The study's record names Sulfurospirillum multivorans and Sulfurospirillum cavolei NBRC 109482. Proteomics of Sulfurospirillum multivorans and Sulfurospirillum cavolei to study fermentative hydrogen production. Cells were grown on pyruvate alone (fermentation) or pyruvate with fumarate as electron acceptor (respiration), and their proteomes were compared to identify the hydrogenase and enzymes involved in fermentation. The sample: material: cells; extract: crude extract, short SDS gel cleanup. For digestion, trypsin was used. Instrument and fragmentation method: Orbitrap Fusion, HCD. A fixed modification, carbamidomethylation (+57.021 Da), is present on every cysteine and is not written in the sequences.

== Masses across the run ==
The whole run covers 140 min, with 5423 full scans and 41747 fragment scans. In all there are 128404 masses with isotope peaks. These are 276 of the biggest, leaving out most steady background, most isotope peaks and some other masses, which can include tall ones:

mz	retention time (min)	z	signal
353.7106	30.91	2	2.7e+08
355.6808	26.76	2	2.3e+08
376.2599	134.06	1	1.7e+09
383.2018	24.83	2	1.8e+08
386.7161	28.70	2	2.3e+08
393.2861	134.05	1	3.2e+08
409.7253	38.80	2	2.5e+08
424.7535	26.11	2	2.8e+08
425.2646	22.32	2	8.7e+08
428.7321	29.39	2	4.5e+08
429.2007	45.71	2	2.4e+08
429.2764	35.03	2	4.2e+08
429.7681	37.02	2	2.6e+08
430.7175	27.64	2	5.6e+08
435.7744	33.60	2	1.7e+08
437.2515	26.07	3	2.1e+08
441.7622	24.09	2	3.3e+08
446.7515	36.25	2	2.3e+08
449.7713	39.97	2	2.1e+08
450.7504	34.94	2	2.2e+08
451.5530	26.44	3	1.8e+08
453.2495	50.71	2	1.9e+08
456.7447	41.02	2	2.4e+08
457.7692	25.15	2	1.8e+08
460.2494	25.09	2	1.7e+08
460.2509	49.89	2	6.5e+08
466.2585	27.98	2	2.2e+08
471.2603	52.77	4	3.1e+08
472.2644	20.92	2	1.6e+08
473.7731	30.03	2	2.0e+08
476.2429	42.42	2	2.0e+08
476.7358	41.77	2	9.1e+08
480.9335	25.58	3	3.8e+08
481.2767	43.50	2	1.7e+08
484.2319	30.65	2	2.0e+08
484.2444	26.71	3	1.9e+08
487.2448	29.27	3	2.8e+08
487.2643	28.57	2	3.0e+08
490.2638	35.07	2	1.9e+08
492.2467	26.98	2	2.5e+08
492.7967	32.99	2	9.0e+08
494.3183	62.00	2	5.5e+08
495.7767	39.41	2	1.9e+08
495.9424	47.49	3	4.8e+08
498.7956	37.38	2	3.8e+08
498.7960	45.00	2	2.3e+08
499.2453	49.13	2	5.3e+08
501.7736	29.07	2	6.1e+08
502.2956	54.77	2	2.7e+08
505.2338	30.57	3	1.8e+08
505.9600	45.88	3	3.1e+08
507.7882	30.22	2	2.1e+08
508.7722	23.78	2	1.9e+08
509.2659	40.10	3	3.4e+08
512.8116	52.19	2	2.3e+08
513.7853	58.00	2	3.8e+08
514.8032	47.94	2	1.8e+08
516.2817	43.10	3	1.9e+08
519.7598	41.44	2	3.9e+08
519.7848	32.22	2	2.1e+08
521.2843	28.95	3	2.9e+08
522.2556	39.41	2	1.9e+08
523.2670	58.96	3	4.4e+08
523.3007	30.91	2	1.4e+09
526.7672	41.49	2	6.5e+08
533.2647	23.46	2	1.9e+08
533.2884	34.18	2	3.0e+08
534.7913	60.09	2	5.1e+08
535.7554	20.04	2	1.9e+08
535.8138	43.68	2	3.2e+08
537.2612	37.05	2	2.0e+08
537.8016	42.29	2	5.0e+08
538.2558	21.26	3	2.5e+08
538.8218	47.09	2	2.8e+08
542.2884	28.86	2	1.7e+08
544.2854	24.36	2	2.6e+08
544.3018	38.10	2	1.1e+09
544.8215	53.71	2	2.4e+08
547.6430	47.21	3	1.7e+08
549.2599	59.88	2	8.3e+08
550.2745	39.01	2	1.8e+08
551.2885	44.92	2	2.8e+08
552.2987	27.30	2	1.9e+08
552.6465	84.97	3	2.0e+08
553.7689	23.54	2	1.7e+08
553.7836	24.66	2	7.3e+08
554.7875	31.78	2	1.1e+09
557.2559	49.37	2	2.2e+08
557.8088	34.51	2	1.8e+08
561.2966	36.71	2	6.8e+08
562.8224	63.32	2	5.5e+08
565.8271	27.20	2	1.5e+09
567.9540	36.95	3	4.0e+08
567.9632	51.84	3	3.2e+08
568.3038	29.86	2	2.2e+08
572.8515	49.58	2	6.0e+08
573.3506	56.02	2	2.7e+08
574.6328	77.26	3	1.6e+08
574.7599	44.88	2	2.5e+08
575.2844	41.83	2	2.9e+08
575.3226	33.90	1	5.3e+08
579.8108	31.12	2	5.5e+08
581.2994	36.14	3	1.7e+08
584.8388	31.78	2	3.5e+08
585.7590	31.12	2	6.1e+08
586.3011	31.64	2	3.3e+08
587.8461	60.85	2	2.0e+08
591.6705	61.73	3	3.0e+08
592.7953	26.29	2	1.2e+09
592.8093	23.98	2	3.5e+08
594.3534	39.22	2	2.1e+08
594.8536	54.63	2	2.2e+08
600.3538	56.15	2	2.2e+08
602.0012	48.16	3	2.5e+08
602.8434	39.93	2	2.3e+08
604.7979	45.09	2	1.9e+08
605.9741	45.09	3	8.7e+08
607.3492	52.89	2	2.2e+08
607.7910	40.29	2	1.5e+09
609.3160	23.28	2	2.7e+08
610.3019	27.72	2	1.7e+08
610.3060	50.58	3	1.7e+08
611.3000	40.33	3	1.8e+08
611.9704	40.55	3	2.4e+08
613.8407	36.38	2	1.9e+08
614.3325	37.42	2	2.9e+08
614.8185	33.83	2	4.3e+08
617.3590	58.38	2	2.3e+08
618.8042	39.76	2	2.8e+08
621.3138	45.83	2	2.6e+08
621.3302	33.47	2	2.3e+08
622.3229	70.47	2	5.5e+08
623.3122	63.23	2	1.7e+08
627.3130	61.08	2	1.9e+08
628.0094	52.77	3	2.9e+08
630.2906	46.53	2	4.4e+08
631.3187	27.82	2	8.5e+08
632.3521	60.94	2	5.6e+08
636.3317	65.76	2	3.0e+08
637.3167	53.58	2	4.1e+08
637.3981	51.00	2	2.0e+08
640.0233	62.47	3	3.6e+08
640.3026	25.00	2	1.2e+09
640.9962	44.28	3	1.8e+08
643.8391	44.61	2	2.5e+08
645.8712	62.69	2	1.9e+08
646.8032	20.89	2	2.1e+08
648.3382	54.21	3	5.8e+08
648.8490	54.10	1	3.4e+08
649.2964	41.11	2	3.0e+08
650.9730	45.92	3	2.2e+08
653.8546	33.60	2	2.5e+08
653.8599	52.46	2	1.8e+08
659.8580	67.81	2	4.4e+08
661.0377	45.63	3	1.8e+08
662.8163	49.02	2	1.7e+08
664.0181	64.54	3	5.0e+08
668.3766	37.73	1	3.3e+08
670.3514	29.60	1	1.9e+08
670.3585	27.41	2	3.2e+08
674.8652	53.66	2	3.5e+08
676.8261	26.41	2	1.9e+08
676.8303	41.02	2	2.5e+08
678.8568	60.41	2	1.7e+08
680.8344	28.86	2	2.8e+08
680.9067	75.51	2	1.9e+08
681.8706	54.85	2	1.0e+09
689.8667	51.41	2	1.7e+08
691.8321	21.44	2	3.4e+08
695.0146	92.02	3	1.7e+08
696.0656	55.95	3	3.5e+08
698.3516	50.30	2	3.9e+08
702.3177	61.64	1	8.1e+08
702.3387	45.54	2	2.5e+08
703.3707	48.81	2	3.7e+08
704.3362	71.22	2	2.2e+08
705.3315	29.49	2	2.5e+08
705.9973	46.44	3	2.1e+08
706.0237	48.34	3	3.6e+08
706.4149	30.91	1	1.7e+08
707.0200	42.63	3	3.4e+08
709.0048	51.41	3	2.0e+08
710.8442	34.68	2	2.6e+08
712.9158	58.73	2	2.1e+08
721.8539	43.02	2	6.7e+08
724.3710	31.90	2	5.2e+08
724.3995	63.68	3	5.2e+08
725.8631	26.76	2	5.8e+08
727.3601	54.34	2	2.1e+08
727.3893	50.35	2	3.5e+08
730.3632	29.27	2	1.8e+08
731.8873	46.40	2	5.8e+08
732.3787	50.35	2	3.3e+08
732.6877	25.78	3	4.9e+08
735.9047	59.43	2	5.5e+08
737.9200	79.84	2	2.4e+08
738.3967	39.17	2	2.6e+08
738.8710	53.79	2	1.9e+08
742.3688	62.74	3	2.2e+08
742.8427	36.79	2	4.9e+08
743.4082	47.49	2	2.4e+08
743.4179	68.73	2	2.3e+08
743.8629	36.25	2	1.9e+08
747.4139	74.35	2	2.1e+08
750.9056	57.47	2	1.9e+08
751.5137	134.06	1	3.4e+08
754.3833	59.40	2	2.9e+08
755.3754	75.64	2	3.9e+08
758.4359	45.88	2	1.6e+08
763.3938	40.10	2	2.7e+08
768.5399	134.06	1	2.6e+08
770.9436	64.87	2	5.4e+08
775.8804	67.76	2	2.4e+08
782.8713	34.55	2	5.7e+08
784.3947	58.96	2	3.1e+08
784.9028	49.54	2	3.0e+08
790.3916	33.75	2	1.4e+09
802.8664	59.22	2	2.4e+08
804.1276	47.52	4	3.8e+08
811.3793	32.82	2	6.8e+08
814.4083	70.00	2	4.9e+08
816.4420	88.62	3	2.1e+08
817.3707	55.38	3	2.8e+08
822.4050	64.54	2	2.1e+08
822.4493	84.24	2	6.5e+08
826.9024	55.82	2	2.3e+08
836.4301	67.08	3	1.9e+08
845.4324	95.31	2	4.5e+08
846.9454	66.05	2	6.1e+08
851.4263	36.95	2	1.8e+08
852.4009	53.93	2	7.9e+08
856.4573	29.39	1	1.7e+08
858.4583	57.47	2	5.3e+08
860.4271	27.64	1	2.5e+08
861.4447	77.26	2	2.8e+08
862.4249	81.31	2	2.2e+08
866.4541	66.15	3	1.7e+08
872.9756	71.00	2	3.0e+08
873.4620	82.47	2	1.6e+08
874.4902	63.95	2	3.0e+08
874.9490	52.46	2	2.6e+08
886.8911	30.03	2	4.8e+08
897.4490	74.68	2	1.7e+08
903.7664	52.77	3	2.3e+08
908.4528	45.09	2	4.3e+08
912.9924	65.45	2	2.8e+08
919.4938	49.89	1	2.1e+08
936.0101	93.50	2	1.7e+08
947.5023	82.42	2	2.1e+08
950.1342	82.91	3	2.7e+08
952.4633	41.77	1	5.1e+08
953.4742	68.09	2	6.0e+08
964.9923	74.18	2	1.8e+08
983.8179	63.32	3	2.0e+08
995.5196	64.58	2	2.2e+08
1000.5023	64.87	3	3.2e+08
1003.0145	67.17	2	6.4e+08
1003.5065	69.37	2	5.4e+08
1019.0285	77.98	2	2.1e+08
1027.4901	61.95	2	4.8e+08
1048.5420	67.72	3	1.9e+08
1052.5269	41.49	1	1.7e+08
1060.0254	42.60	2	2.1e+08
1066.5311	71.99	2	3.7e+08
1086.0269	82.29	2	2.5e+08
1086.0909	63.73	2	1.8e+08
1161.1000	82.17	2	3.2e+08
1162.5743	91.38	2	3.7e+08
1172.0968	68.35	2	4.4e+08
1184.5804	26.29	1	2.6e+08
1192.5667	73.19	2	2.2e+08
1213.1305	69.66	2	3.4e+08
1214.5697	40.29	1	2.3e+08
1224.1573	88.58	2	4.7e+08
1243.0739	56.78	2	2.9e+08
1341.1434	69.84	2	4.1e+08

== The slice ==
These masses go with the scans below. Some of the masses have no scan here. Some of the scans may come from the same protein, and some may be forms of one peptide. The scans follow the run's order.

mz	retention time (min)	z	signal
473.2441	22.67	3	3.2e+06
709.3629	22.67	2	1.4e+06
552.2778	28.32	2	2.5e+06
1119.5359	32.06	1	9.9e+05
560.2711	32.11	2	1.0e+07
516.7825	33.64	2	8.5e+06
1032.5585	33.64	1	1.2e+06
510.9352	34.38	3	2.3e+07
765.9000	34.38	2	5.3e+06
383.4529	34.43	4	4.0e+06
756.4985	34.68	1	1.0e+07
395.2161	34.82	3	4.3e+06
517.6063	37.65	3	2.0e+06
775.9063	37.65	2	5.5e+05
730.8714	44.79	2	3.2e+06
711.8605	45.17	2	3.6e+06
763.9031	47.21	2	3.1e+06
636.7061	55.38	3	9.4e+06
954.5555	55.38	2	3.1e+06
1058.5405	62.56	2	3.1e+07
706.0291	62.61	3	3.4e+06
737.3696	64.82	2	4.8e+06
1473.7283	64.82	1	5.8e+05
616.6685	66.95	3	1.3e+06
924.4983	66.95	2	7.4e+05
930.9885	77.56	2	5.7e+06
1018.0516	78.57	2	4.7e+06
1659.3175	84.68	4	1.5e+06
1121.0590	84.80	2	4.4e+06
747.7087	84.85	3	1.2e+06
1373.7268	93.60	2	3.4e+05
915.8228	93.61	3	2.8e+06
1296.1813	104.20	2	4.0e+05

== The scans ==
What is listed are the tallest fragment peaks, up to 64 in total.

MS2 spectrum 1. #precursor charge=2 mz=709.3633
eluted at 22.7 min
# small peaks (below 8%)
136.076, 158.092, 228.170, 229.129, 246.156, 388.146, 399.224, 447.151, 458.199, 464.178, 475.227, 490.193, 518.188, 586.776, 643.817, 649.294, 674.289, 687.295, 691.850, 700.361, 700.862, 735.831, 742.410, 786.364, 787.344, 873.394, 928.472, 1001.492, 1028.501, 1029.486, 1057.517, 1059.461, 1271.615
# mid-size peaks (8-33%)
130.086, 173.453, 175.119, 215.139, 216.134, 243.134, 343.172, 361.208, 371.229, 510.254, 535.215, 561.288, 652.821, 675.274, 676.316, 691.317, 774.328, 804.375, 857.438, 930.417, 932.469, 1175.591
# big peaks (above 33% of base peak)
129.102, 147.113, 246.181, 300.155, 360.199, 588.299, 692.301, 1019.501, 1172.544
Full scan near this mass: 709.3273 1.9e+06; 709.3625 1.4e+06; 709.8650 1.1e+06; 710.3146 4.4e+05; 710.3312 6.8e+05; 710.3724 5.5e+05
Candidate peptides:
1. LEGVSKQDAEDVK	0.99
From: Multidrug efflux pump, lipoprotein EefB (SMUL_2620, A0AA86ANC6)
Identified fragments:
246.181 → y2
1019.501 → y9
588.299 → y11^2+
1172.544 → b11
129.102 → y1-H2O
147.113 → y1
300.155 → b3
243.134 → b2
1175.591 → y11
215.139 → a2
371.229 → a4
652.821 → y12^2+
804.375 → y7
561.288 → y5
932.469 → y8
130.086 → y1-NH3
676.316 → y6
510.254 → y9^2+
361.208 → y3
216.134 → internal-SK
857.438 → b8
399.224 → b4
586.776 → b11^2+
1271.615 → b12
742.410 → b7
786.364 → y7-H2O
700.862 → prec-H2O^2+ 13C
643.817 → y12-H2O^2+
787.344 → y7-NH3
1057.517 → b10
228.170 → y2-H2O
1001.492 → y9-H2O
700.361 → prec-H2O^2+
928.472 → b9

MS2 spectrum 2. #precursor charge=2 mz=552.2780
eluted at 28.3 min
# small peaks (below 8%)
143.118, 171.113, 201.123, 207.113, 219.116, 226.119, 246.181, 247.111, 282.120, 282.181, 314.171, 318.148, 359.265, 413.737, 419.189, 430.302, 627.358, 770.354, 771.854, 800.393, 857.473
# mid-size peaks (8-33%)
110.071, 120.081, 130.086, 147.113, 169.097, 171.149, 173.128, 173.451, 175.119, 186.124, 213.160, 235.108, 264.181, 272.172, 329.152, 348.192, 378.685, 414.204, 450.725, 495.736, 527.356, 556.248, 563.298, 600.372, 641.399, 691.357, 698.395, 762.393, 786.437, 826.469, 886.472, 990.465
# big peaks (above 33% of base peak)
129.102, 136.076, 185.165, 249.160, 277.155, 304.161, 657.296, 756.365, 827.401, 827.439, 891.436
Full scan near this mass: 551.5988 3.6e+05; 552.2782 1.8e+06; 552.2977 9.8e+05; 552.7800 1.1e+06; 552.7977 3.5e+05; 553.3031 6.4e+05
Candidate peptides:
1. IYAVTHDER	0.99
From: Pyruvate kinase (pyk, A0AA86ALD1)
Identified fragments:
827.401 → y7
249.160 → a2
657.296 → y5
136.076 → immonium Y
277.155 → b2
304.161 → y2
756.365 → y6
495.736 → y8^2+
348.192 → b3
990.465 → y8
175.119 → y1
110.071 → immonium H
556.248 → y4
414.204 → y7^2+
173.128 → internal-VT-CO
235.108 → internal-YA
329.152 → y5^2+
378.685 → y6^2+
201.123 → internal-VT
143.118 → internal-AV-CO
419.189 → y3
171.113 → internal-AV
207.113 → internal-YA-CO
800.393 → b7

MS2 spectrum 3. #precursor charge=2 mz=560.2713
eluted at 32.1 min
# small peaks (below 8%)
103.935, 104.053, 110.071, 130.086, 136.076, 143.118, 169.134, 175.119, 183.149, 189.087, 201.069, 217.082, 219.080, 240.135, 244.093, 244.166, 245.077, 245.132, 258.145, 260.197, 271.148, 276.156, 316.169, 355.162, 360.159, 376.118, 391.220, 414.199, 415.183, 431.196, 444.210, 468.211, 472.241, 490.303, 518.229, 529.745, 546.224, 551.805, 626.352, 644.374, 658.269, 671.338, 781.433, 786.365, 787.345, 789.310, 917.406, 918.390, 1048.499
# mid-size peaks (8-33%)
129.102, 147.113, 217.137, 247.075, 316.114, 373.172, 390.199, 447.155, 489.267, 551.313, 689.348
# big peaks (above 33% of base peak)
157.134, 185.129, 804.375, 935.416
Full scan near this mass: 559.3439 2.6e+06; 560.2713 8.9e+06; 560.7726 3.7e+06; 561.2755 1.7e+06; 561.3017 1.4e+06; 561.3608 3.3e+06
Candidate peptides:
1. ALMDEAVNEK	0.99
From: Multidrug efflux pump, lipoprotein EefB (SMUL_2620, A0AA86ANC6)
Identified fragments:
157.134 → a2
935.416 → y8
804.375 → y7
185.129 → b2
390.199 → y3
689.348 → y6
489.267 → y4
129.102 → y1-H2O
247.075 → internal-MD
147.113 → y1
316.114 → internal-DEA
447.155 → internal-MDEA
217.137 → internal-LM-CO
373.172 → y3-NH3
468.211 → y8^2+
376.118 → internal-MDE
276.156 → y2
258.145 → y2-H2O
671.338 → y6-H2O
415.183 → internal-DEAV
130.086 → y1-NH3
219.080 → internal-MD-CO
245.077 → internal-DE
786.365 → y7-H2O
917.406 → y8-H2O
918.390 → y8-NH3
245.132 → internal-LM
244.093 → internal-NE
787.345 → y7-NH3
431.196 → b4
1048.499 → y9
472.241 → y4-NH3
104.053 → immonium M
360.159 → internal-LMD
316.169 → b3
414.199 → internal-EAVN
217.082 → internal-DE-CO

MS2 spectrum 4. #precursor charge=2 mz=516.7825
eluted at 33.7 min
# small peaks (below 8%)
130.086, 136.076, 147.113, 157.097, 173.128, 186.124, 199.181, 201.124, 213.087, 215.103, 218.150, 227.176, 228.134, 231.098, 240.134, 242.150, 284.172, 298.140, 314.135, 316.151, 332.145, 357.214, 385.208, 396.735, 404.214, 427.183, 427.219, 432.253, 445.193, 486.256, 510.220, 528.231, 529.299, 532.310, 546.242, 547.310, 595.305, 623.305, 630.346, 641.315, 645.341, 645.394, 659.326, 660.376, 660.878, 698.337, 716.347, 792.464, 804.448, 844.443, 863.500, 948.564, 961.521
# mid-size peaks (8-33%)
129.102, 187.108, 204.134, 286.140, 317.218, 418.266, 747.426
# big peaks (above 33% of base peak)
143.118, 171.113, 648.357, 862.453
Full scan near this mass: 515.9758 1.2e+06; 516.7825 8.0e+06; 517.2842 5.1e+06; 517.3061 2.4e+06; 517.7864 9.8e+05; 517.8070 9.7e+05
Candidate peptides:
1. AVDVTETLGK	0.99
From: Multidrug efflux pump, lipoprotein EefB (SMUL_2620, A0AA86ANC6)
Identified fragments:
143.118 → a2
862.453 → y8
171.113 → b2
648.357 → y6
286.140 → b3
747.426 → y7
418.266 → y4
187.108 → y2-NH3
317.218 → y3
129.102 → y1-H2O
204.134 → y2
547.310 → y5
215.103 → internal-VD
844.443 → y8-H2O
147.113 → y1
332.145 → internal-TET
314.135 → internal-TET-H2O
357.214 → a4
231.098 → internal-TE
316.151 → internal-DVT
130.086 → y1-NH3
486.256 → b5
445.193 → internal-DVTE
529.299 → y5-H2O
186.124 → y2-H2O
961.521 → y9
630.346 → y6-H2O
173.128 → internal-VT-CO
298.140 → internal-DVT-H2O
201.124 → internal-VT
385.208 → b4
716.347 → b7
213.087 → internal-TE-H2O
698.337 → b7-H2O
Further peaks fit a co-eluting peptide: GIAFLKGEAK [z=2] - y2 218.150, b3 242.150, y4 404.214, y5 532.310, y6 645.394, y7 792.464, y8 863.500

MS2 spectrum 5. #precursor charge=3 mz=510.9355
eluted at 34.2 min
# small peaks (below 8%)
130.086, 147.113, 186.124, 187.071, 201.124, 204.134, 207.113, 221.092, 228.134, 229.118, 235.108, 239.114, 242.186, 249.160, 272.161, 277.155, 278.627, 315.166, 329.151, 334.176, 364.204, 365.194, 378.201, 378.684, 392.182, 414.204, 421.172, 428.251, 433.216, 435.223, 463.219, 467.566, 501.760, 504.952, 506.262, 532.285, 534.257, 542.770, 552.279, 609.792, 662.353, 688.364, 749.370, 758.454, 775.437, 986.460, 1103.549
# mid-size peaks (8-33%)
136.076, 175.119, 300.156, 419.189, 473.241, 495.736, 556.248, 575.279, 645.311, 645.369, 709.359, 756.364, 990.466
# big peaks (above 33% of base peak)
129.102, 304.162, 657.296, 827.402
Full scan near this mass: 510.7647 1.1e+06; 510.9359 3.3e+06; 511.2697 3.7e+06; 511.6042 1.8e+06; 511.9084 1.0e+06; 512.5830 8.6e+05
Against scan 2, the neutral mass is about 427.24 Da heavier. Shared peaks include that scan's y5, y5^2+, y6, y6^2+, y7, y7^2+, y8 and y8^2+. Moved by the same mass: scan 2's b3 to 775.437 (b7 here).
Candidate peptides:
1. IKADIYAVTHDER	0.99
From: Pyruvate kinase (pyk, A0AA86ALD1)
Identified fragments:
657.296 → y5
304.162 → y2
827.402 → y7
756.364 → y6
990.466 → y8
136.076 → immonium Y
556.248 → y4
645.311 → y11^2+
300.156 → internal-ADI
473.241 → y12^3+
495.736 → y8^2+
709.359 → y12^2+
175.119 → y1
419.189 → y3
329.151 → y5^2+
278.627 → y4^2+
463.219 → internal-ADIY
242.186 → b2
201.124 → internal-VT
414.204 → y7^2+
552.279 → y9^2+
609.792 → y10^2+
775.437 → b7
334.176 → internal-YAV
235.108 → internal-YA
428.251 → b4
249.160 → internal-IY-CO
392.182 → internal-DIY
315.166 → internal-KAD
378.684 → y6^2+
277.155 → internal-IY
187.071 → internal-AD
229.118 → internal-DI
435.223 → internal-YAVT
1103.549 → y9
207.113 → internal-YA-CO
272.161 → internal-AVT
239.114 → internal-TH

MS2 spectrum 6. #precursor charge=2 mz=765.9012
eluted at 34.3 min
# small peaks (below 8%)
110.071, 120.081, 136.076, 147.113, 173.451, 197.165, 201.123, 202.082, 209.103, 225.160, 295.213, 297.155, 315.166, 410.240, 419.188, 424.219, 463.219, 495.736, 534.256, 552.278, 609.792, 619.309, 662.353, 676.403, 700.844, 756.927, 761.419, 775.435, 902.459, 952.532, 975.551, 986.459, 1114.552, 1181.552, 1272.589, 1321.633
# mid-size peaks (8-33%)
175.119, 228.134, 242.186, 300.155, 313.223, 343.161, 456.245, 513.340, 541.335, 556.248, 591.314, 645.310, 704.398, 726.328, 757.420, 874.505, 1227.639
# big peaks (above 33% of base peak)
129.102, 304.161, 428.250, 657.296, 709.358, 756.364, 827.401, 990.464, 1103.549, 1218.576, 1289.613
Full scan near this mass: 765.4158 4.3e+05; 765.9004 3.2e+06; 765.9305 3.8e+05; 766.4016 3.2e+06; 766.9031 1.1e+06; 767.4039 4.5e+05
The same neutral mass as scan 5, at another charge and at about the same time. The peaks in common include that scan's y7, y8, y8^2+, y9, y9^2+, y10^2+, y11^2+ and y12^2+.
Candidate peptides:
1. IKADIYAVTHDER	0.99
From: Pyruvate kinase (pyk, A0AA86ALD1)
Identified fragments:
990.464 → y8
1289.613 → y11
304.161 → y2
827.401 → y7
657.296 → y5
1218.576 → y10
756.364 → y6
1103.549 → y9
709.358 → y12^2+
428.250 → b4
242.186 → b2
645.310 → y11^2+
1227.639 → b11
541.335 → b5
556.248 → y4
175.119 → y1
313.223 → b3
757.420 → b7-H2O
513.340 → a5
874.505 → b8
704.398 → b6
300.155 → internal-ADI
775.435 → b7
419.188 → y3
315.166 → internal-KAD
463.219 → internal-ADIY
110.071 → immonium H
410.240 → b4-H2O
136.076 → immonium Y
609.792 → y10^2+
495.736 → y8^2+
552.278 → y9^2+
1272.589 → y11-NH3
295.213 → b3-H2O
676.403 → a6
225.160 → b2-NH3
201.123 → internal-VT
975.551 → b9
700.844 → y12-NH3^2+

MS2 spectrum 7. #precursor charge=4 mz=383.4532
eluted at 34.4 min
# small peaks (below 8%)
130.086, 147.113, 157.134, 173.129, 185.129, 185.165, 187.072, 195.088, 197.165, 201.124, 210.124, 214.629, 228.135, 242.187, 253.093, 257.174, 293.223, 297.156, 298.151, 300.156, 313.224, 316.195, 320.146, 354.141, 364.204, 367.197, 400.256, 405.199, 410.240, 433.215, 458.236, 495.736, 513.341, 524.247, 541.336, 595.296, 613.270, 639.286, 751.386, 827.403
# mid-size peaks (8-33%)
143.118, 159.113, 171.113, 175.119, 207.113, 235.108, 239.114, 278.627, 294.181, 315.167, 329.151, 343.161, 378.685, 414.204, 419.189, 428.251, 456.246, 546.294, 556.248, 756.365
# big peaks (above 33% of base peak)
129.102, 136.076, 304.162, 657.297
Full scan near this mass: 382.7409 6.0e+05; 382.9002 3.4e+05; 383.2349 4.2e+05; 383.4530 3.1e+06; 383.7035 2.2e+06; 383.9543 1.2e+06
The same neutral mass as scan 5, in a different charge state and at about the same time. Shared peaks include scan 5's y4^2+, y5, y5^2+, y6, y6^2+, y7, y7^2+ and y8^2+.
Candidate peptides:
1. IKADIYAVTHDER	0.99
From: Pyruvate kinase (pyk, A0AA86ALD1)
Identified fragments:
136.076 → immonium Y
304.162 → y2
657.297 → y5
329.151 → y5^2+
143.118 → internal-AV-CO
278.627 → y4^2+
556.248 → y4
428.251 → b4
419.189 → y3
175.119 → y1
414.204 → y7^2+
235.108 → internal-YA
207.113 → internal-YA-CO
756.365 → y6
171.113 → internal-AV
315.167 → internal-KAD
378.685 → y6^2+
239.114 → internal-TH
400.256 → a4
242.187 → b2
354.141 → internal-THD
201.124 → internal-VT
827.403 → y7
541.336 → b5
253.093 → internal-HD
214.629 → b4^2+
513.341 → a5
320.146 → y5-H2O^2+
405.199 → y7-H2O^2+
173.129 → internal-VT-CO
300.156 → internal-ADI
495.736 → y8^2+
187.072 → internal-AD
410.240 → b4-H2O
313.224 → b3
639.286 → y5-H2O

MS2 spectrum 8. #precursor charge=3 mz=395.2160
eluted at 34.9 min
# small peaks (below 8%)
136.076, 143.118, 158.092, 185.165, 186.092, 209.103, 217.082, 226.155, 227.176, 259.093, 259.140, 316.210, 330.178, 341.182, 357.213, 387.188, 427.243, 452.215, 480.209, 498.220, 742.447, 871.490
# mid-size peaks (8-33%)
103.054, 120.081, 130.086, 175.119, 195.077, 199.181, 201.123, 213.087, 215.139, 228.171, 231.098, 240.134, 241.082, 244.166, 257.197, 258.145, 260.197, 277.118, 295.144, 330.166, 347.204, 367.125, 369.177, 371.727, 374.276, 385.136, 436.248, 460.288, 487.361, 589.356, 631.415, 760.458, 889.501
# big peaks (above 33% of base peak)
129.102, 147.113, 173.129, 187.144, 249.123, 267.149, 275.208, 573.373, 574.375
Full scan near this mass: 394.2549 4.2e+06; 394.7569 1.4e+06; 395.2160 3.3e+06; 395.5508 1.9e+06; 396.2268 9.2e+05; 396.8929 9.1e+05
Candidate peptides:
1. FFEEGSIVKK	0.99
From: Multidrug efflux pump, lipoprotein EefB (SMUL_2620, A0AA86ANC6)
Identified fragments:
129.102 → y1-H2O
267.149 → a2
147.113 → y1
275.208 → y2
120.081 → immonium F
374.276 → y3
631.415 → y6
760.458 → y7
130.086 → y1-NH3
436.248 → y8-H2O^2+
487.361 → y4
258.145 → internal-GSI
889.501 → y8
240.134 → internal-GSI-H2O
371.727 → y7-H2O^2+
257.197 → y2-H2O
295.144 → b2
742.447 → y7-H2O
316.210 → y6^2+
357.213 → internal-GSIV
387.188 → internal-EGSI
871.490 → y8-H2O

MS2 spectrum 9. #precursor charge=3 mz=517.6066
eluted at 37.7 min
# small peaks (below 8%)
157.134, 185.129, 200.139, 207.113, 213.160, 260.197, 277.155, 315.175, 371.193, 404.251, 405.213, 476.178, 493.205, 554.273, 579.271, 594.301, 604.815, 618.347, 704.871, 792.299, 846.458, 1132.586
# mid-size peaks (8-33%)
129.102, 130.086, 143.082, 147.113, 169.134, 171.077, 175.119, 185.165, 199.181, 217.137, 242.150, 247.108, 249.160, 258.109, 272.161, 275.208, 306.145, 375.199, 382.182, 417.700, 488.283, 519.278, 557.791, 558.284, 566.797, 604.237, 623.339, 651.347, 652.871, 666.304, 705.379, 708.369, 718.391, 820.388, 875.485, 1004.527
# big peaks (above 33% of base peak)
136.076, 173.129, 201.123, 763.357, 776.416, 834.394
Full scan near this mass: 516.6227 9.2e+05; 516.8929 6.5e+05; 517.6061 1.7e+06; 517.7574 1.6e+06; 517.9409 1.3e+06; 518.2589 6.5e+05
Candidate peptides:
1. AAYLQEVASVDEKK	0.99
From: Multidrug efflux pump, lipoprotein EefB (SMUL_2620, A0AA86ANC6)
Identified fragments:
136.076 → immonium Y
776.416 → y7
129.102 → y1-H2O
705.379 → y6
1004.527 → y9
147.113 → y1
143.082 → b2
557.791 → y10-H2O^2+
875.485 → y8
558.284 → y10-NH3^2+
623.339 → y11^2+
519.278 → y4
306.145 → b3
130.086 → y1-NH3
275.208 → y2
566.797 → y10^2+
704.871 → y12^2+
404.251 → y3
1132.586 → y10
618.347 → y5
371.193 → internal-LQE
405.213 → internal-YLQ
Further peaks fit a co-eluting peptide: TVAPSMWSR [z=2] - y1 175.119, b2 201.123, b3 272.161, y4 579.271, y5 666.304, y6 763.357, y7 834.394

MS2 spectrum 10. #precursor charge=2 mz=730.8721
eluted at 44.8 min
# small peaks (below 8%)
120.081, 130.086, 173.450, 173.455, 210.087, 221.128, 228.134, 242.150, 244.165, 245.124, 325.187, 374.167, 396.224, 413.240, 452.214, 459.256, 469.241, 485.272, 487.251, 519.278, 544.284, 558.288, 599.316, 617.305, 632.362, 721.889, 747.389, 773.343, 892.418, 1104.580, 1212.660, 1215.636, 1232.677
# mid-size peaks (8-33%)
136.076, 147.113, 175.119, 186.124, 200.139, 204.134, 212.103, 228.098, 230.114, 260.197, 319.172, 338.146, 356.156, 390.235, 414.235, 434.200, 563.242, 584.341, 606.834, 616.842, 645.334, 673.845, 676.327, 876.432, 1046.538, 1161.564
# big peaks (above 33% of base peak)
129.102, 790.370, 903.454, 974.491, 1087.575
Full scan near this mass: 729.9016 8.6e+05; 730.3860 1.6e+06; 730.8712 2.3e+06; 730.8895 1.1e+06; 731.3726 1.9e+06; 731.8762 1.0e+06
Candidate peptides:
1. GSTQLALNLEDGSR	0.99
From: Multidrug efflux pump, lipoprotein EefB (SMUL_2620, A0AA86ANC6)
Identified fragments:
974.491 → y9
903.454 → y8
790.370 → y7
1087.575 → y10
319.172 → y3
230.114 → internal-TQ
676.327 → y6
563.242 → y5
212.103 → internal-TQ-H2O
200.139 → internal-LN-CO
414.235 → internal-TQLA
434.200 → y4
228.098 → b3-H2O
175.119 → y1
356.156 → b4-H2O
374.167 → b4
599.316 → y11-H2O^2+
245.124 → y2-NH3
558.288 → b6
487.251 → b5
773.343 → y7-NH3
469.241 → b5-H2O
1215.636 → y11
228.134 → internal-LN
242.150 → internal-QL
459.256 → a5

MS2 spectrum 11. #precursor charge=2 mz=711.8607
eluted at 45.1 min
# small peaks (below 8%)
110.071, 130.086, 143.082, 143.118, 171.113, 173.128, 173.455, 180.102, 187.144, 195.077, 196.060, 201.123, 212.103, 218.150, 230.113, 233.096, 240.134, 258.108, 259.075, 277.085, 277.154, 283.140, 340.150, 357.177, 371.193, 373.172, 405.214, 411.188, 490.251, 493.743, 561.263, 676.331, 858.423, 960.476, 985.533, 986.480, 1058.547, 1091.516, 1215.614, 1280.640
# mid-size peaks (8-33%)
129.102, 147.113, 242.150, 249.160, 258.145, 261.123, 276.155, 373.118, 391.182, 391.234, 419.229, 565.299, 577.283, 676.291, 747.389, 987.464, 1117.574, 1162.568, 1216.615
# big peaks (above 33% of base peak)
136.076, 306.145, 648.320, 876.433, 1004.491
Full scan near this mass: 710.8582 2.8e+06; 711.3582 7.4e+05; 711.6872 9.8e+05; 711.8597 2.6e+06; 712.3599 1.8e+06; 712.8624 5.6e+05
Relative to scan 9, this peptide measures about 128.09 Da lighter. Recurring here: that scan's b2, b3 and y1. Moved by the same mass: scan 9's y3 to 276.155 (y2 here), y4 to 391.182 (y3 here), y5 to 490.251 (y4 here), y6 to 577.283 (y5 here), y7 to 648.320 (y6 here).
Candidate peptides:
1. AAYLQEVASVDEK	0.99
From: Multidrug efflux pump, lipoprotein EefB (SMUL_2620, A0AA86ANC6)
Identified fragments:
136.076 → immonium Y
306.145 → b3
876.433 → y8
1004.491 → y9
648.320 → y6
747.389 → y7
987.464 → y9-NH3
577.283 → y5
1117.574 → y10
391.182 → y3
249.160 → internal-YL-CO
276.155 → y2
129.102 → y1-H2O
147.113 → y1
258.145 → y2-H2O
242.150 → internal-LQ
419.229 → b4
391.234 → a4
490.251 → y4
986.480 → y9-H2O
277.154 → internal-YL
493.743 → y9-H2O^2+
858.423 → y8-H2O
143.118 → internal-VA-CO
143.082 → b2
258.108 → internal-QE
130.086 → y1-NH3
405.214 → internal-YLQ
371.193 → internal-LQE
373.172 → y3-H2O
357.177 → internal-QEV
171.113 → internal-VA
1280.640 → y11
676.331 → b6
230.113 → internal-QE-CO

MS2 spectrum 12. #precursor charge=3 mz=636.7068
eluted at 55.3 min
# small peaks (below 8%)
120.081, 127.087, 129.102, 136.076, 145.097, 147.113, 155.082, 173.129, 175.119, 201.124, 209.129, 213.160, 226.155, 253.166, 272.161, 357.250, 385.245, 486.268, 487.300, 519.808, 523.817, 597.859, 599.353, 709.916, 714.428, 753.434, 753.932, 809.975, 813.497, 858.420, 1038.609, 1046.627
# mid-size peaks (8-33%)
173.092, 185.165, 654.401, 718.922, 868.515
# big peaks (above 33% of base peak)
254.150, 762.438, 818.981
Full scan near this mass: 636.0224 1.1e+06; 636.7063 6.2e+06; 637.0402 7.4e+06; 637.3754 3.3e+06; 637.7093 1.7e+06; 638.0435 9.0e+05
Candidate peptides:
1. ATVISEIRPQVGGIIQAR	0.99
From: Multidrug efflux pump, lipoprotein EefB (SMUL_2620, A0AA86ANC6)
Identified fragments:
762.438 → y14^2+
818.981 → y15^2+
254.150 → b3-H2O
654.401 → y12^2+
868.515 → y16^2+
718.922 → y13^2+
173.092 → b2
185.165 → internal-VI-CO
1038.609 → y10
272.161 → b3
145.097 → a2
597.859 → y11^2+
155.082 → b2-H2O
714.428 → y7
173.129 → internal-TV-CO
201.124 → internal-TV
175.119 → y1
213.160 → internal-VI
357.250 → a4
753.932 → y14-NH3^2+
809.975 → y15-H2O^2+
486.268 → internal-SEIR
753.434 → y14-H2O^2+
385.245 → b4
519.808 → y10^2+
813.497 → y8
487.300 → y4
709.916 → y13-H2O^2+

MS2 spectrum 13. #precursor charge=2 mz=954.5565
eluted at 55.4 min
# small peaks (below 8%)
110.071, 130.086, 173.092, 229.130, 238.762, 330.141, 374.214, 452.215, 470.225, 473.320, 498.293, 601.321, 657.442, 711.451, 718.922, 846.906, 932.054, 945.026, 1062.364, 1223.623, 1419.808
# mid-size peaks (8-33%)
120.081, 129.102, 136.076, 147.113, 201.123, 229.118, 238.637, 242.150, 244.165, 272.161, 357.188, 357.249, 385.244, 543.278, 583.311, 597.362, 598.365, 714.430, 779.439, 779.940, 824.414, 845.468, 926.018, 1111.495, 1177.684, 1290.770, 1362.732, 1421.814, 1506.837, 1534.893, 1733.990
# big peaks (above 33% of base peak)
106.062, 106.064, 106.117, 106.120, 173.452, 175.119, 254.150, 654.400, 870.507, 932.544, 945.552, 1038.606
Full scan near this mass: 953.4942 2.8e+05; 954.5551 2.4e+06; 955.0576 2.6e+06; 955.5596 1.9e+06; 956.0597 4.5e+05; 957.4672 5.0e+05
Same neutral mass as scan 12, in a different charge state and at about the same time. Shared peaks include that scan's b2, b3, b4, y1, y7, y10, y12^2+ and y13^2+.
Candidate peptides:
1. ATVISEIRPQVGGIIQAR	0.99
From: Multidrug efflux pump, lipoprotein EefB (SMUL_2620, A0AA86ANC6)
Identified fragments:
654.400 → y12^2+
1038.606 → y10
945.552 → prec-H2O^2+
175.119 → y1
870.507 → b8
254.150 → b3-H2O
1506.837 → y14-NH3
1177.684 → y11-NH3
272.161 → b3
201.123 → internal-TV
1421.814 → b14
583.311 → b6-H2O
244.165 → a3
1733.990 → b17
385.244 → b4
714.430 → y7
1534.893 → b15
242.150 → internal-IQ
1290.770 → y12-NH3
357.249 → a4
357.188 → y3-NH3
374.214 → y3
718.922 → y13^2+
173.092 → b2
1419.808 → y13-NH3
601.321 → b6
229.130 → y2-NH3

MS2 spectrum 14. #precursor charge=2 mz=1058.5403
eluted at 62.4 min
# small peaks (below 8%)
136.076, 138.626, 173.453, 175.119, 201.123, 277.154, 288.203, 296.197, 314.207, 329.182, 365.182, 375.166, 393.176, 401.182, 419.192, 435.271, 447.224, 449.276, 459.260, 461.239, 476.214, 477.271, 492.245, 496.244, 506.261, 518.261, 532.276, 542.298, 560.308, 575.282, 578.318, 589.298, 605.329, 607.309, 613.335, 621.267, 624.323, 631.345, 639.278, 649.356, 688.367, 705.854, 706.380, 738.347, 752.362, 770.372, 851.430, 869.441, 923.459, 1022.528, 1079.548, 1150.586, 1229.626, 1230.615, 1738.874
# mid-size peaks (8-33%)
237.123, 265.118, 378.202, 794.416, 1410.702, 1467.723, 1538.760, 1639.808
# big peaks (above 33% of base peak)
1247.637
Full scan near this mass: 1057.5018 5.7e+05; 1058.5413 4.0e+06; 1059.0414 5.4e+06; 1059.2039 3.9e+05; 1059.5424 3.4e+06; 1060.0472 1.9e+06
Candidate peptides:
1. TYIVTAGYPAGVEGSTNFIR	0.99
From: Pyruvate kinase (pyk, A0AA86ALD1)
Identified fragments:
1247.637 → y12
1467.723 → y14
265.118 → b2
378.202 → b3
1538.760 → y15
1639.808 → y16
1410.702 → y13
794.416 → y7
237.123 → a2
923.459 → y8
1079.548 → y10
688.367 → b7-H2O
624.323 → y12^2+
851.430 → b8-H2O
477.271 → b4
631.345 → b6-H2O
1150.586 → y11
706.380 → b7
560.308 → b5-H2O
175.119 → y1
869.441 → b8
136.076 → immonium Y
1738.874 → y17
393.176 → internal-TAGY
459.260 → b4-H2O
1230.615 → y12-NH3
1022.528 → y9
277.154 → internal-YI
578.318 → b5
201.123 → internal-VT
1229.626 → y12-H2O
296.197 → internal-IVT-H2O
649.356 → b6
705.854 → y13^2+
314.207 → internal-IVT
449.276 → a4
329.182 → internal-VTAG
288.203 → y2
435.271 → y3

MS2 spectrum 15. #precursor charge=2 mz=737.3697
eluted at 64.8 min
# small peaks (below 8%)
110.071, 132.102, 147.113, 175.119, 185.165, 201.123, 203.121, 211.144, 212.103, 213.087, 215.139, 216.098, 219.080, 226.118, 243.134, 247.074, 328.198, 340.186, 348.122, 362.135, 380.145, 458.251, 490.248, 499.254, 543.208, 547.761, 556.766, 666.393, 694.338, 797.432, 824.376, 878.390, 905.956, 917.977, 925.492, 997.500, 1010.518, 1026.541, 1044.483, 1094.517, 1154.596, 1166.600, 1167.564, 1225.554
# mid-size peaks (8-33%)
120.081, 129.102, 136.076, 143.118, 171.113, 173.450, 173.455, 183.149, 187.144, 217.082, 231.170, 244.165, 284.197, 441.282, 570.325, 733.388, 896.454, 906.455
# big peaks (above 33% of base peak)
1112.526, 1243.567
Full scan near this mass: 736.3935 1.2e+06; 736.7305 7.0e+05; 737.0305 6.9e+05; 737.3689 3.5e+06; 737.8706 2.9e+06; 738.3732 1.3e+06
Candidate peptides:
1. KAQIEYYTDMVL	0.99
From: Pyruvate kinase (pyk, A0AA86ALD1)
Identified fragments:
1112.526 → b9
1243.567 → b10
733.388 → b6
136.076 → immonium Y
231.170 → y2
896.454 → b7
570.325 → b5
441.282 → b4
217.082 → internal-TD
547.761 → b9-H2O^2+
997.500 → b8
490.248 → b8-H2O^2+
215.139 → internal-IE-CO
328.198 → b3
380.145 → internal-YTD
132.102 → y1
1094.517 → b9-H2O
543.208 → internal-YYTD
1225.554 → b10-H2O
348.122 → internal-TDM
499.254 → b8^2+
247.074 → internal-DM
362.135 → internal-YTD-H2O
243.134 → internal-IE
219.080 → internal-DM-CO
556.766 → b9^2+

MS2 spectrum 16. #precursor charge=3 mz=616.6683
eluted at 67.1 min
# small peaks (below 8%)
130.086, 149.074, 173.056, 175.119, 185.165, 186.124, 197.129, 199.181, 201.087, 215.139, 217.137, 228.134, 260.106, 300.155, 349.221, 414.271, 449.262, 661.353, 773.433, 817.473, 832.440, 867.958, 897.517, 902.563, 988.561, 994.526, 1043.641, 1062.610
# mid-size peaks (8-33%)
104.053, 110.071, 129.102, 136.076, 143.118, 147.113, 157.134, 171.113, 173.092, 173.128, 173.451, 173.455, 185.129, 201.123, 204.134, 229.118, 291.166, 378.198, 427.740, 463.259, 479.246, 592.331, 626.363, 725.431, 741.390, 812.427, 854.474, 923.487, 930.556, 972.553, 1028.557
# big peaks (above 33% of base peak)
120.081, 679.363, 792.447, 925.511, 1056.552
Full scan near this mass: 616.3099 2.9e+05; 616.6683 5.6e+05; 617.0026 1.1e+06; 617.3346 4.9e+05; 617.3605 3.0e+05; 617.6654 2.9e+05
Candidate peptides:
1. LADRLGVEAMISLTSSGK	0.99
From: Pyruvate kinase (pyk, A0AA86ALD1)
Identified fragments:
679.363 → y7
925.511 → b9
1056.552 → b10
792.447 → y8
854.474 → b8
479.246 → y5
129.102 → y1-H2O
592.331 → y6
378.198 → y4
463.259 → b9^2+
201.123 → internal-IS
173.128 → internal-IS-CO
725.431 → b7
104.053 → immonium M
147.113 → y1
923.487 → y9
1028.557 → a10
157.134 → a2
427.740 → b8^2+
291.166 → y3
626.363 → b6
171.113 → internal-LG
143.118 → internal-LG-CO
204.134 → y2
229.118 → internal-VE
185.129 → b2
173.092 → internal-EA-CO
994.526 → y10
130.086 → y1-NH3
897.517 → a9
832.440 → y16^2+
661.353 → y7-H2O
867.958 → y17^2+
300.155 → b3
201.087 → internal-EA
197.129 → internal-LT-H2O
215.139 → internal-LT
186.124 → y2-H2O

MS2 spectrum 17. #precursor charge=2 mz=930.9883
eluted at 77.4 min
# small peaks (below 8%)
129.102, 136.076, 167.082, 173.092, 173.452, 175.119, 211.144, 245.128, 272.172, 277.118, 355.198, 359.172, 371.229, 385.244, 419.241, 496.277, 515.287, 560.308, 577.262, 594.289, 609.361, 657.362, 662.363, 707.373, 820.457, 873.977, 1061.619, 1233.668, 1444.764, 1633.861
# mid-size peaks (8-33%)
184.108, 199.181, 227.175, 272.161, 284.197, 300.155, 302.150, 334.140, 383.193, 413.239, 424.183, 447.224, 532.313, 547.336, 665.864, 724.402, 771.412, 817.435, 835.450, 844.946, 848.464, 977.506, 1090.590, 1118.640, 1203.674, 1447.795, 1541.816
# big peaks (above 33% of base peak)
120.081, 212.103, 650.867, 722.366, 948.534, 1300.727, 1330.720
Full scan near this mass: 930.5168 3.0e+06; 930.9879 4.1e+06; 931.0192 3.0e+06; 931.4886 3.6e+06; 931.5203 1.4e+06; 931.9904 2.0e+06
Candidate peptides:
1. ATFPNPDGILLPGMYVR	0.99
From: Multidrug efflux pump, lipoprotein EefB (SMUL_2620, A0AA86ANC6)
Identified fragments:
722.366 → y6
1330.720 → y12
212.103 → internal-PN
948.534 → y8
120.081 → immonium F
835.450 → y7
1118.640 → y10
771.412 → y14^2+
665.864 → y12^2+
844.946 → y15^2+
302.150 → b3-H2O
1541.816 → y14
184.108 → internal-PN-CO
424.183 → internal-PNPD
383.193 → internal-PDGI
594.289 → internal-PNPDGI
1233.668 → y11
175.119 → y1
609.361 → internal-PDGILL
1444.764 → y13
1061.619 → y9
496.277 → internal-PDGIL
211.144 → internal-LP
359.172 → internal-FPN
136.076 → immonium Y
173.092 → b2
245.128 → internal-FP
Further peaks fit a co-eluting peptide: LLGEFPLIESVDKFPR [z=2] - b2 227.175, y2 272.172, b3 284.197, b4 413.239, y3 419.241, y4 547.336, b5 560.308, b6 657.362, y5 662.363, y7 848.464, y8 977.506, y9 1090.590, y10 1203.674, y11 1300.727, y12 1447.795, y14 1633.861

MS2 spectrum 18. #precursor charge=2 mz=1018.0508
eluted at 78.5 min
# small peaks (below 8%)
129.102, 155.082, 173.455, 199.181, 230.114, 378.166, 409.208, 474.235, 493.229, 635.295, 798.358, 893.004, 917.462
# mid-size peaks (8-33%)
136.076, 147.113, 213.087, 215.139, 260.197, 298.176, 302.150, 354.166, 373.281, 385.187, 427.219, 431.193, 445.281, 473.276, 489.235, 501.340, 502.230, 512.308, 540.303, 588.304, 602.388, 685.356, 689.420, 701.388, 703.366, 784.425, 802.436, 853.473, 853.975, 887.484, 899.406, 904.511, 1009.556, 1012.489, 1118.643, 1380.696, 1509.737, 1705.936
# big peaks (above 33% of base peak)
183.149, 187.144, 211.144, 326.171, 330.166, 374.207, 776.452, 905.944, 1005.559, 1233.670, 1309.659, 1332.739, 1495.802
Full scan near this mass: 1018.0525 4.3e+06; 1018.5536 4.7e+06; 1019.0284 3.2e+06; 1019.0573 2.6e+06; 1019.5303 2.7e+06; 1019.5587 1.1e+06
Candidate peptides:
1. TLDPIYVDLTQSSTQLLK	0.99
From: Multidrug efflux pump, lipoprotein EefB (SMUL_2620, A0AA86ANC6)
Identified fragments:
1233.670 → y11
1332.739 → y12
1005.559 → y9
1495.802 → y13
183.149 → internal-PI-CO
330.166 → b3
211.144 → internal-PI
374.207 → internal-PIY
326.171 → internal-LDP
187.144 → a2
776.452 → y7
588.304 → internal-PIYVD
1118.643 → y10
703.366 → b6
427.219 → b4
904.511 → y8
853.975 → y15^2+ 13C
802.436 → b7
215.139 → b2
540.303 → b5
853.473 → y15^2+
473.276 → internal-PIYV
489.235 → internal-DPIY
689.420 → y6
147.113 → y1
213.087 → internal-DP
260.197 → y2
373.281 → y3
512.308 → a5
602.388 → y5
1705.936 → y15
685.356 → b6-H2O
701.388 → internal-PIYVDL
501.340 → y4
136.076 → immonium Y
784.425 → b7-H2O
887.484 → y8-NH3
129.102 → y1-H2O
917.462 → b8
378.166 → internal-YVD
409.208 → b4-H2O
230.114 → internal-TQ

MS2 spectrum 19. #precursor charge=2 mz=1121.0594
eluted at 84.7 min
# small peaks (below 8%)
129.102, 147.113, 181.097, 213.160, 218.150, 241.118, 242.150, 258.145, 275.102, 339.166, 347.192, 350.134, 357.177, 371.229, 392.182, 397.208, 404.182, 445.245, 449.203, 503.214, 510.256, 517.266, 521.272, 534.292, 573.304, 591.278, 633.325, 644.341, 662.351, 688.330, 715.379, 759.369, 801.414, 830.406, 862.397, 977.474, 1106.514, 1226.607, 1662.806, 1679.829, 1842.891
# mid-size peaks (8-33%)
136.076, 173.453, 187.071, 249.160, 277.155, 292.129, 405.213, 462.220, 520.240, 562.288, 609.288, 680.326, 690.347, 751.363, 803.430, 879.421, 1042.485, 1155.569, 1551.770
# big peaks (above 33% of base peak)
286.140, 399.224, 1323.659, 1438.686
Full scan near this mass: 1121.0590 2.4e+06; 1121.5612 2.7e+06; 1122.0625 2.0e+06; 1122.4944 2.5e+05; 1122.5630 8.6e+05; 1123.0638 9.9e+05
Candidate peptides:
1. DAVLYQIDPALYQAAFDEAK	0.99
From: Multidrug efflux pump, lipoprotein EefB (SMUL_2620, A0AA86ANC6)
Identified fragments:
286.140 → b3
1323.659 → y12
399.224 → b4
1438.686 → y13
292.129 → internal-YQ
1042.485 → y9
405.213 → internal-LYQ
1551.770 → y14
187.071 → b2
562.288 → b5
751.363 → y7
690.347 → b6
680.326 → y6
609.288 → y5
520.240 → internal-YQID
879.421 → y8
803.430 → b7
136.076 → immonium Y
1155.569 → y10
462.220 → y4
277.155 → internal-LY
249.160 → internal-LY-CO
357.177 → internal-QID
1679.829 → y15
534.292 → a5
1662.806 → y15-NH3
862.397 → y8-NH3
258.145 → a3
1842.891 → y16
1226.607 → y11
573.304 → internal-PALYQ
218.150 → y2
591.278 → y5-H2O
129.102 → y1-H2O
347.192 → y3
371.229 → a4
644.341 → internal-PALYQA
397.208 → internal-IDPA
213.160 → internal-VL
662.351 → a6
147.113 → y1
242.150 → internal-QI
445.245 → internal-PALY

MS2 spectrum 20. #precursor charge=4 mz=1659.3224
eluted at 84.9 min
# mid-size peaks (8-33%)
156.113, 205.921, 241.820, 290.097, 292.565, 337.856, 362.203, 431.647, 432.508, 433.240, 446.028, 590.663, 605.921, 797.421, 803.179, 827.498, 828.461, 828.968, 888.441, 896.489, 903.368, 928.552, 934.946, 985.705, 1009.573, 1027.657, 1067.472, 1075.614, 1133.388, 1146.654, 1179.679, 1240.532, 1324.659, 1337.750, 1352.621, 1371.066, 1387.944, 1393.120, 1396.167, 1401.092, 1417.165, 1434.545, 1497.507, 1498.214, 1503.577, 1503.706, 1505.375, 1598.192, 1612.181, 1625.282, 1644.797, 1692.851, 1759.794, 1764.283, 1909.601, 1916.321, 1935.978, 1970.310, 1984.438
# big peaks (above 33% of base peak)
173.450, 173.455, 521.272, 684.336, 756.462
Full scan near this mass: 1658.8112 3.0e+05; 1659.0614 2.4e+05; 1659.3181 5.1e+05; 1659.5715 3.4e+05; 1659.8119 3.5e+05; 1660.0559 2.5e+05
Candidate peptides: unknown

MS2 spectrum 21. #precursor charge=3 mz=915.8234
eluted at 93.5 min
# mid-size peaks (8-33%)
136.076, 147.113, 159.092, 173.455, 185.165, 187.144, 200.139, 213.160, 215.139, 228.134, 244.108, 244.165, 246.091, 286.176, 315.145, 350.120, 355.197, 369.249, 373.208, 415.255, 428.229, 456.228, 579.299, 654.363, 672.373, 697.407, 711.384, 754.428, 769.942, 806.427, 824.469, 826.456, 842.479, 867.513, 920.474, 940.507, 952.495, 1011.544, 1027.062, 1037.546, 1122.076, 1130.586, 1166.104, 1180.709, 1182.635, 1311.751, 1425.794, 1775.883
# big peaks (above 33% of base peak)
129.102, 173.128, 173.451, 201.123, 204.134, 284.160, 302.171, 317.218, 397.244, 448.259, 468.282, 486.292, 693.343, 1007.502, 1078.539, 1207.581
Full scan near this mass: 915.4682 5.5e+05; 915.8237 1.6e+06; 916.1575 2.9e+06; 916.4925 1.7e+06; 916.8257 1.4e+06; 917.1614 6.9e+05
Candidate peptides:
1. SLTIAWGIKPIMNIEASNLNMMLGK	0.99
From: Pyruvate kinase (pyk, A0AA86ALD1)
Identified fragments:
1207.581 → y11
1078.539 → y10
1007.502 → y9
302.171 → b3
284.160 → b3-H2O
129.102 → y1-H2O
204.134 → y2
397.244 → b4-H2O
173.128 → a2
201.123 → b2
693.343 → y6
317.218 → y3
468.282 → b5-H2O
448.259 → y4
486.292 → b5
1130.586 → y20^2+
920.474 → y8
1425.794 → b13
806.427 → y7
952.495 → y17^2+
1166.104 → y21^2+
579.299 → y5
215.139 → internal-LT
1037.546 → y19^2+
1775.883 → y16
187.144 → internal-LT-CO
315.145 → internal-AWG
228.134 → internal-NI
428.229 → internal-IAWG
711.384 → b7-H2O
415.255 → b4
246.091 → internal-MN
159.092 → immonium W
147.113 → y1
286.176 → internal-TIA
1180.709 → b11
200.139 → internal-NI-CO
456.228 → internal-PIMN
654.363 → b6-H2O
672.373 → b6
824.469 → b8-H2O
1311.751 → b12
1027.062 → b19^2+
1122.076 → y20-NH3^2+
769.942 → b14^2+
244.108 → internal-WG
842.479 → b8

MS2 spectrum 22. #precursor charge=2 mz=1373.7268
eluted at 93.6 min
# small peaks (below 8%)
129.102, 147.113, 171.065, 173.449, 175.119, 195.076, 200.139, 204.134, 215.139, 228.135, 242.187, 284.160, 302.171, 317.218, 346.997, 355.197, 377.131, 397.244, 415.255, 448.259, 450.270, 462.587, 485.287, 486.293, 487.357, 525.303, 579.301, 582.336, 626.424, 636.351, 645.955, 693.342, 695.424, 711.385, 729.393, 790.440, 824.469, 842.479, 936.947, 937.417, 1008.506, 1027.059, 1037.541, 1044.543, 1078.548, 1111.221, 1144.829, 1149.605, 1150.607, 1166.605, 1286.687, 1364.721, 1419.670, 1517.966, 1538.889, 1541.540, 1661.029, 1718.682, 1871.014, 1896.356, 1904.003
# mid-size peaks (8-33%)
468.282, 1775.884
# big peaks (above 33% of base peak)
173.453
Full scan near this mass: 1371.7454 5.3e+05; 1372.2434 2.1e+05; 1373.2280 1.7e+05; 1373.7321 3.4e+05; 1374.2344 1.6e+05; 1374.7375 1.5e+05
Candidate peptides:
1. SLTIAWGIKPIMNIEASNLNMMLGK as its M+1 isotope	0.99
From: Pyruvate kinase (pyk, A0AA86ALD1)
Identified fragments:
1775.884 → y16
468.282 → b5-H2O
729.393 → b7
129.102 → y1-H2O
317.218 → y3
448.259 → y4
486.293 → b5
302.171 → b3
284.160 → b3-H2O
204.134 → y2
579.301 → y5
1149.605 → b21^2+
711.385 → b7-H2O
824.469 → b8-H2O
1364.721 → prec-NH3^2+
397.244 → b4-H2O
842.479 → b8
415.255 → b4
147.113 → y1
693.342 → y6
1027.059 → b19^2+
485.287 → internal-WGIK
1037.541 → y19^2+
377.131 → internal-NMM
1538.889 → b14
1078.548 → y10

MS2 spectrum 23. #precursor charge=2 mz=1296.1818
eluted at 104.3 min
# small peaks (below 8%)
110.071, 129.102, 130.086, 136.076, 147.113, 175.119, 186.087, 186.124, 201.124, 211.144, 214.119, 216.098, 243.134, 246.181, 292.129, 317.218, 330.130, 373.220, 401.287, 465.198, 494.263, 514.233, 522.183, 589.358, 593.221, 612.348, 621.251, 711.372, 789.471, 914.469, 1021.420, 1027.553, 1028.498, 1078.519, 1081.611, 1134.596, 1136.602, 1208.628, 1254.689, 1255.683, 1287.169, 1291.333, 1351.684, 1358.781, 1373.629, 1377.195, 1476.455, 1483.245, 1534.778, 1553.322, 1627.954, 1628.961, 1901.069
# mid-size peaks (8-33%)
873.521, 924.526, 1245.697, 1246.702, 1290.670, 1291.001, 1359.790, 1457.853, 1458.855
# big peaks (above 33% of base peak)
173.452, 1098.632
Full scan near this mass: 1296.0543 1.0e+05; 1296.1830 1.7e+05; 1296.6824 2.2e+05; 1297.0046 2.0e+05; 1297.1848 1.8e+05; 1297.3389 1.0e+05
Candidate peptides:
1. VDDYQASGGAGLVLFPQPLFDLLR	0.90
From: tRNA (guanine-N(1)-)-methyltransferase (trmD, A0AA86E047)
Identified fragments:
1098.632 → y9
1246.702 → y10 13C
1245.697 → y10
873.521 → y7
1458.855 → y12 13C
1457.853 → y12
1628.961 → y14 13C
136.076 → immonium Y
1358.781 → y11
330.130 → b3
1081.611 → y9-NH3
1021.420 → b11
1627.954 → y14
1287.169 → prec-H2O^2+
175.119 → y1
621.251 → b5
186.087 → internal-GGA
216.098 → internal-ASG
401.287 → y3
522.183 → internal-DDYQ

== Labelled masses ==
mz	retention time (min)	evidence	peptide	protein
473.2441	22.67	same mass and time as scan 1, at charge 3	LEGVSKQDAEDVK	Multidrug efflux pump, lipoprotein EefB (A0AA86ANC6)
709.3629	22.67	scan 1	LEGVSKQDAEDVK	Multidrug efflux pump, lipoprotein EefB (A0AA86ANC6)
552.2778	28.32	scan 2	IYAVTHDER	pyk
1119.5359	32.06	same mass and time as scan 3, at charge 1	ALMDEAVNEK	Multidrug efflux pump, lipoprotein EefB (A0AA86ANC6)
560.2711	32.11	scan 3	ALMDEAVNEK	Multidrug efflux pump, lipoprotein EefB (A0AA86ANC6)
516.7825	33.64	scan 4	AVDVTETLGK	Multidrug efflux pump, lipoprotein EefB (A0AA86ANC6)
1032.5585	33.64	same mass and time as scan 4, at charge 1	AVDVTETLGK	Multidrug efflux pump, lipoprotein EefB (A0AA86ANC6)
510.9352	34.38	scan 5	IKADIYAVTHDER	pyk
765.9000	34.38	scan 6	IKADIYAVTHDER	pyk
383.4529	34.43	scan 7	IKADIYAVTHDER	pyk
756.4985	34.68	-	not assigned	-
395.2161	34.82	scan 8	FFEEGSIVKK	Multidrug efflux pump, lipoprotein EefB (A0AA86ANC6)
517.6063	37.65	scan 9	AAYLQEVASVDEKK	Multidrug efflux pump, lipoprotein EefB (A0AA86ANC6)
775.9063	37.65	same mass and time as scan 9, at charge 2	AAYLQEVASVDEKK	Multidrug efflux pump, lipoprotein EefB (A0AA86ANC6)
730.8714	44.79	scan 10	GSTQLALNLEDGSR	Multidrug efflux pump, lipoprotein EefB (A0AA86ANC6)
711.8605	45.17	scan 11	AAYLQEVASVDEK	Multidrug efflux pump, lipoprotein EefB (A0AA86ANC6)
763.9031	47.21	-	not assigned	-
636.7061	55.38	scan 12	ATVISEIRPQVGGIIQAR	Multidrug efflux pump, lipoprotein EefB (A0AA86ANC6)
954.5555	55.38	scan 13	ATVISEIRPQVGGIIQAR	Multidrug efflux pump, lipoprotein EefB (A0AA86ANC6)
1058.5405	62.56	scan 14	TYIVTAGYPAGVEGSTNFIR	pyk
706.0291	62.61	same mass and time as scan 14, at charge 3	TYIVTAGYPAGVEGSTNFIR	pyk
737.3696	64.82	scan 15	KAQIEYYTDMVL	pyk
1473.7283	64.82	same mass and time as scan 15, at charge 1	KAQIEYYTDMVL	pyk
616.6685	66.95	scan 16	LADRLGVEAMISLTSSGK	pyk
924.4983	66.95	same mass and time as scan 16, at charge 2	LADRLGVEAMISLTSSGK	pyk
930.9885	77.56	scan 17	ATFPNPDGILLPGMYVR	Multidrug efflux pump, lipoprotein EefB (A0AA86ANC6)
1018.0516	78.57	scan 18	TLDPIYVDLTQSSTQLLK	Multidrug efflux pump, lipoprotein EefB (A0AA86ANC6)
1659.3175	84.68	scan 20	not assigned	-
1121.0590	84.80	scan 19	DAVLYQIDPALYQAAFDEAK	Multidrug efflux pump, lipoprotein EefB (A0AA86ANC6)
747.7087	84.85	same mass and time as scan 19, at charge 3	DAVLYQIDPALYQAAFDEAK	Multidrug efflux pump, lipoprotein EefB (A0AA86ANC6)
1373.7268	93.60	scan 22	SLTIAWGIKPIMNIEASNLNMMLGK as its M+1 isotope	pyk
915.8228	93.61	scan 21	SLTIAWGIKPIMNIEASNLNMMLGK	pyk
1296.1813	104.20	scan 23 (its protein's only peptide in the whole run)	VDDYQASGGAGLVLFPQPLFDLLR	trmD (rests on one peptide)

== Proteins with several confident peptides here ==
- Scans 1, 3, 4, 8, 9, 10, 11, 12, 13, 17, 18 and 19: 11 peptides of Multidrug efflux pump, lipoprotein EefB (SMUL_2620, A0AA86ANC6). These scans cover residues 67-114, 140-166, 213-230, 243-256, 281-307 and 378-387 of its 389 residues.
- Scans 2, 5, 6, 7, 14, 15, 16, 21 and 22: 6 peptides of Pyruvate kinase (pyk, A0AA86ALD1). These scans cover residues 364-381, 391-403, 407-431, 447-466 and 470-481 of its 481 residues.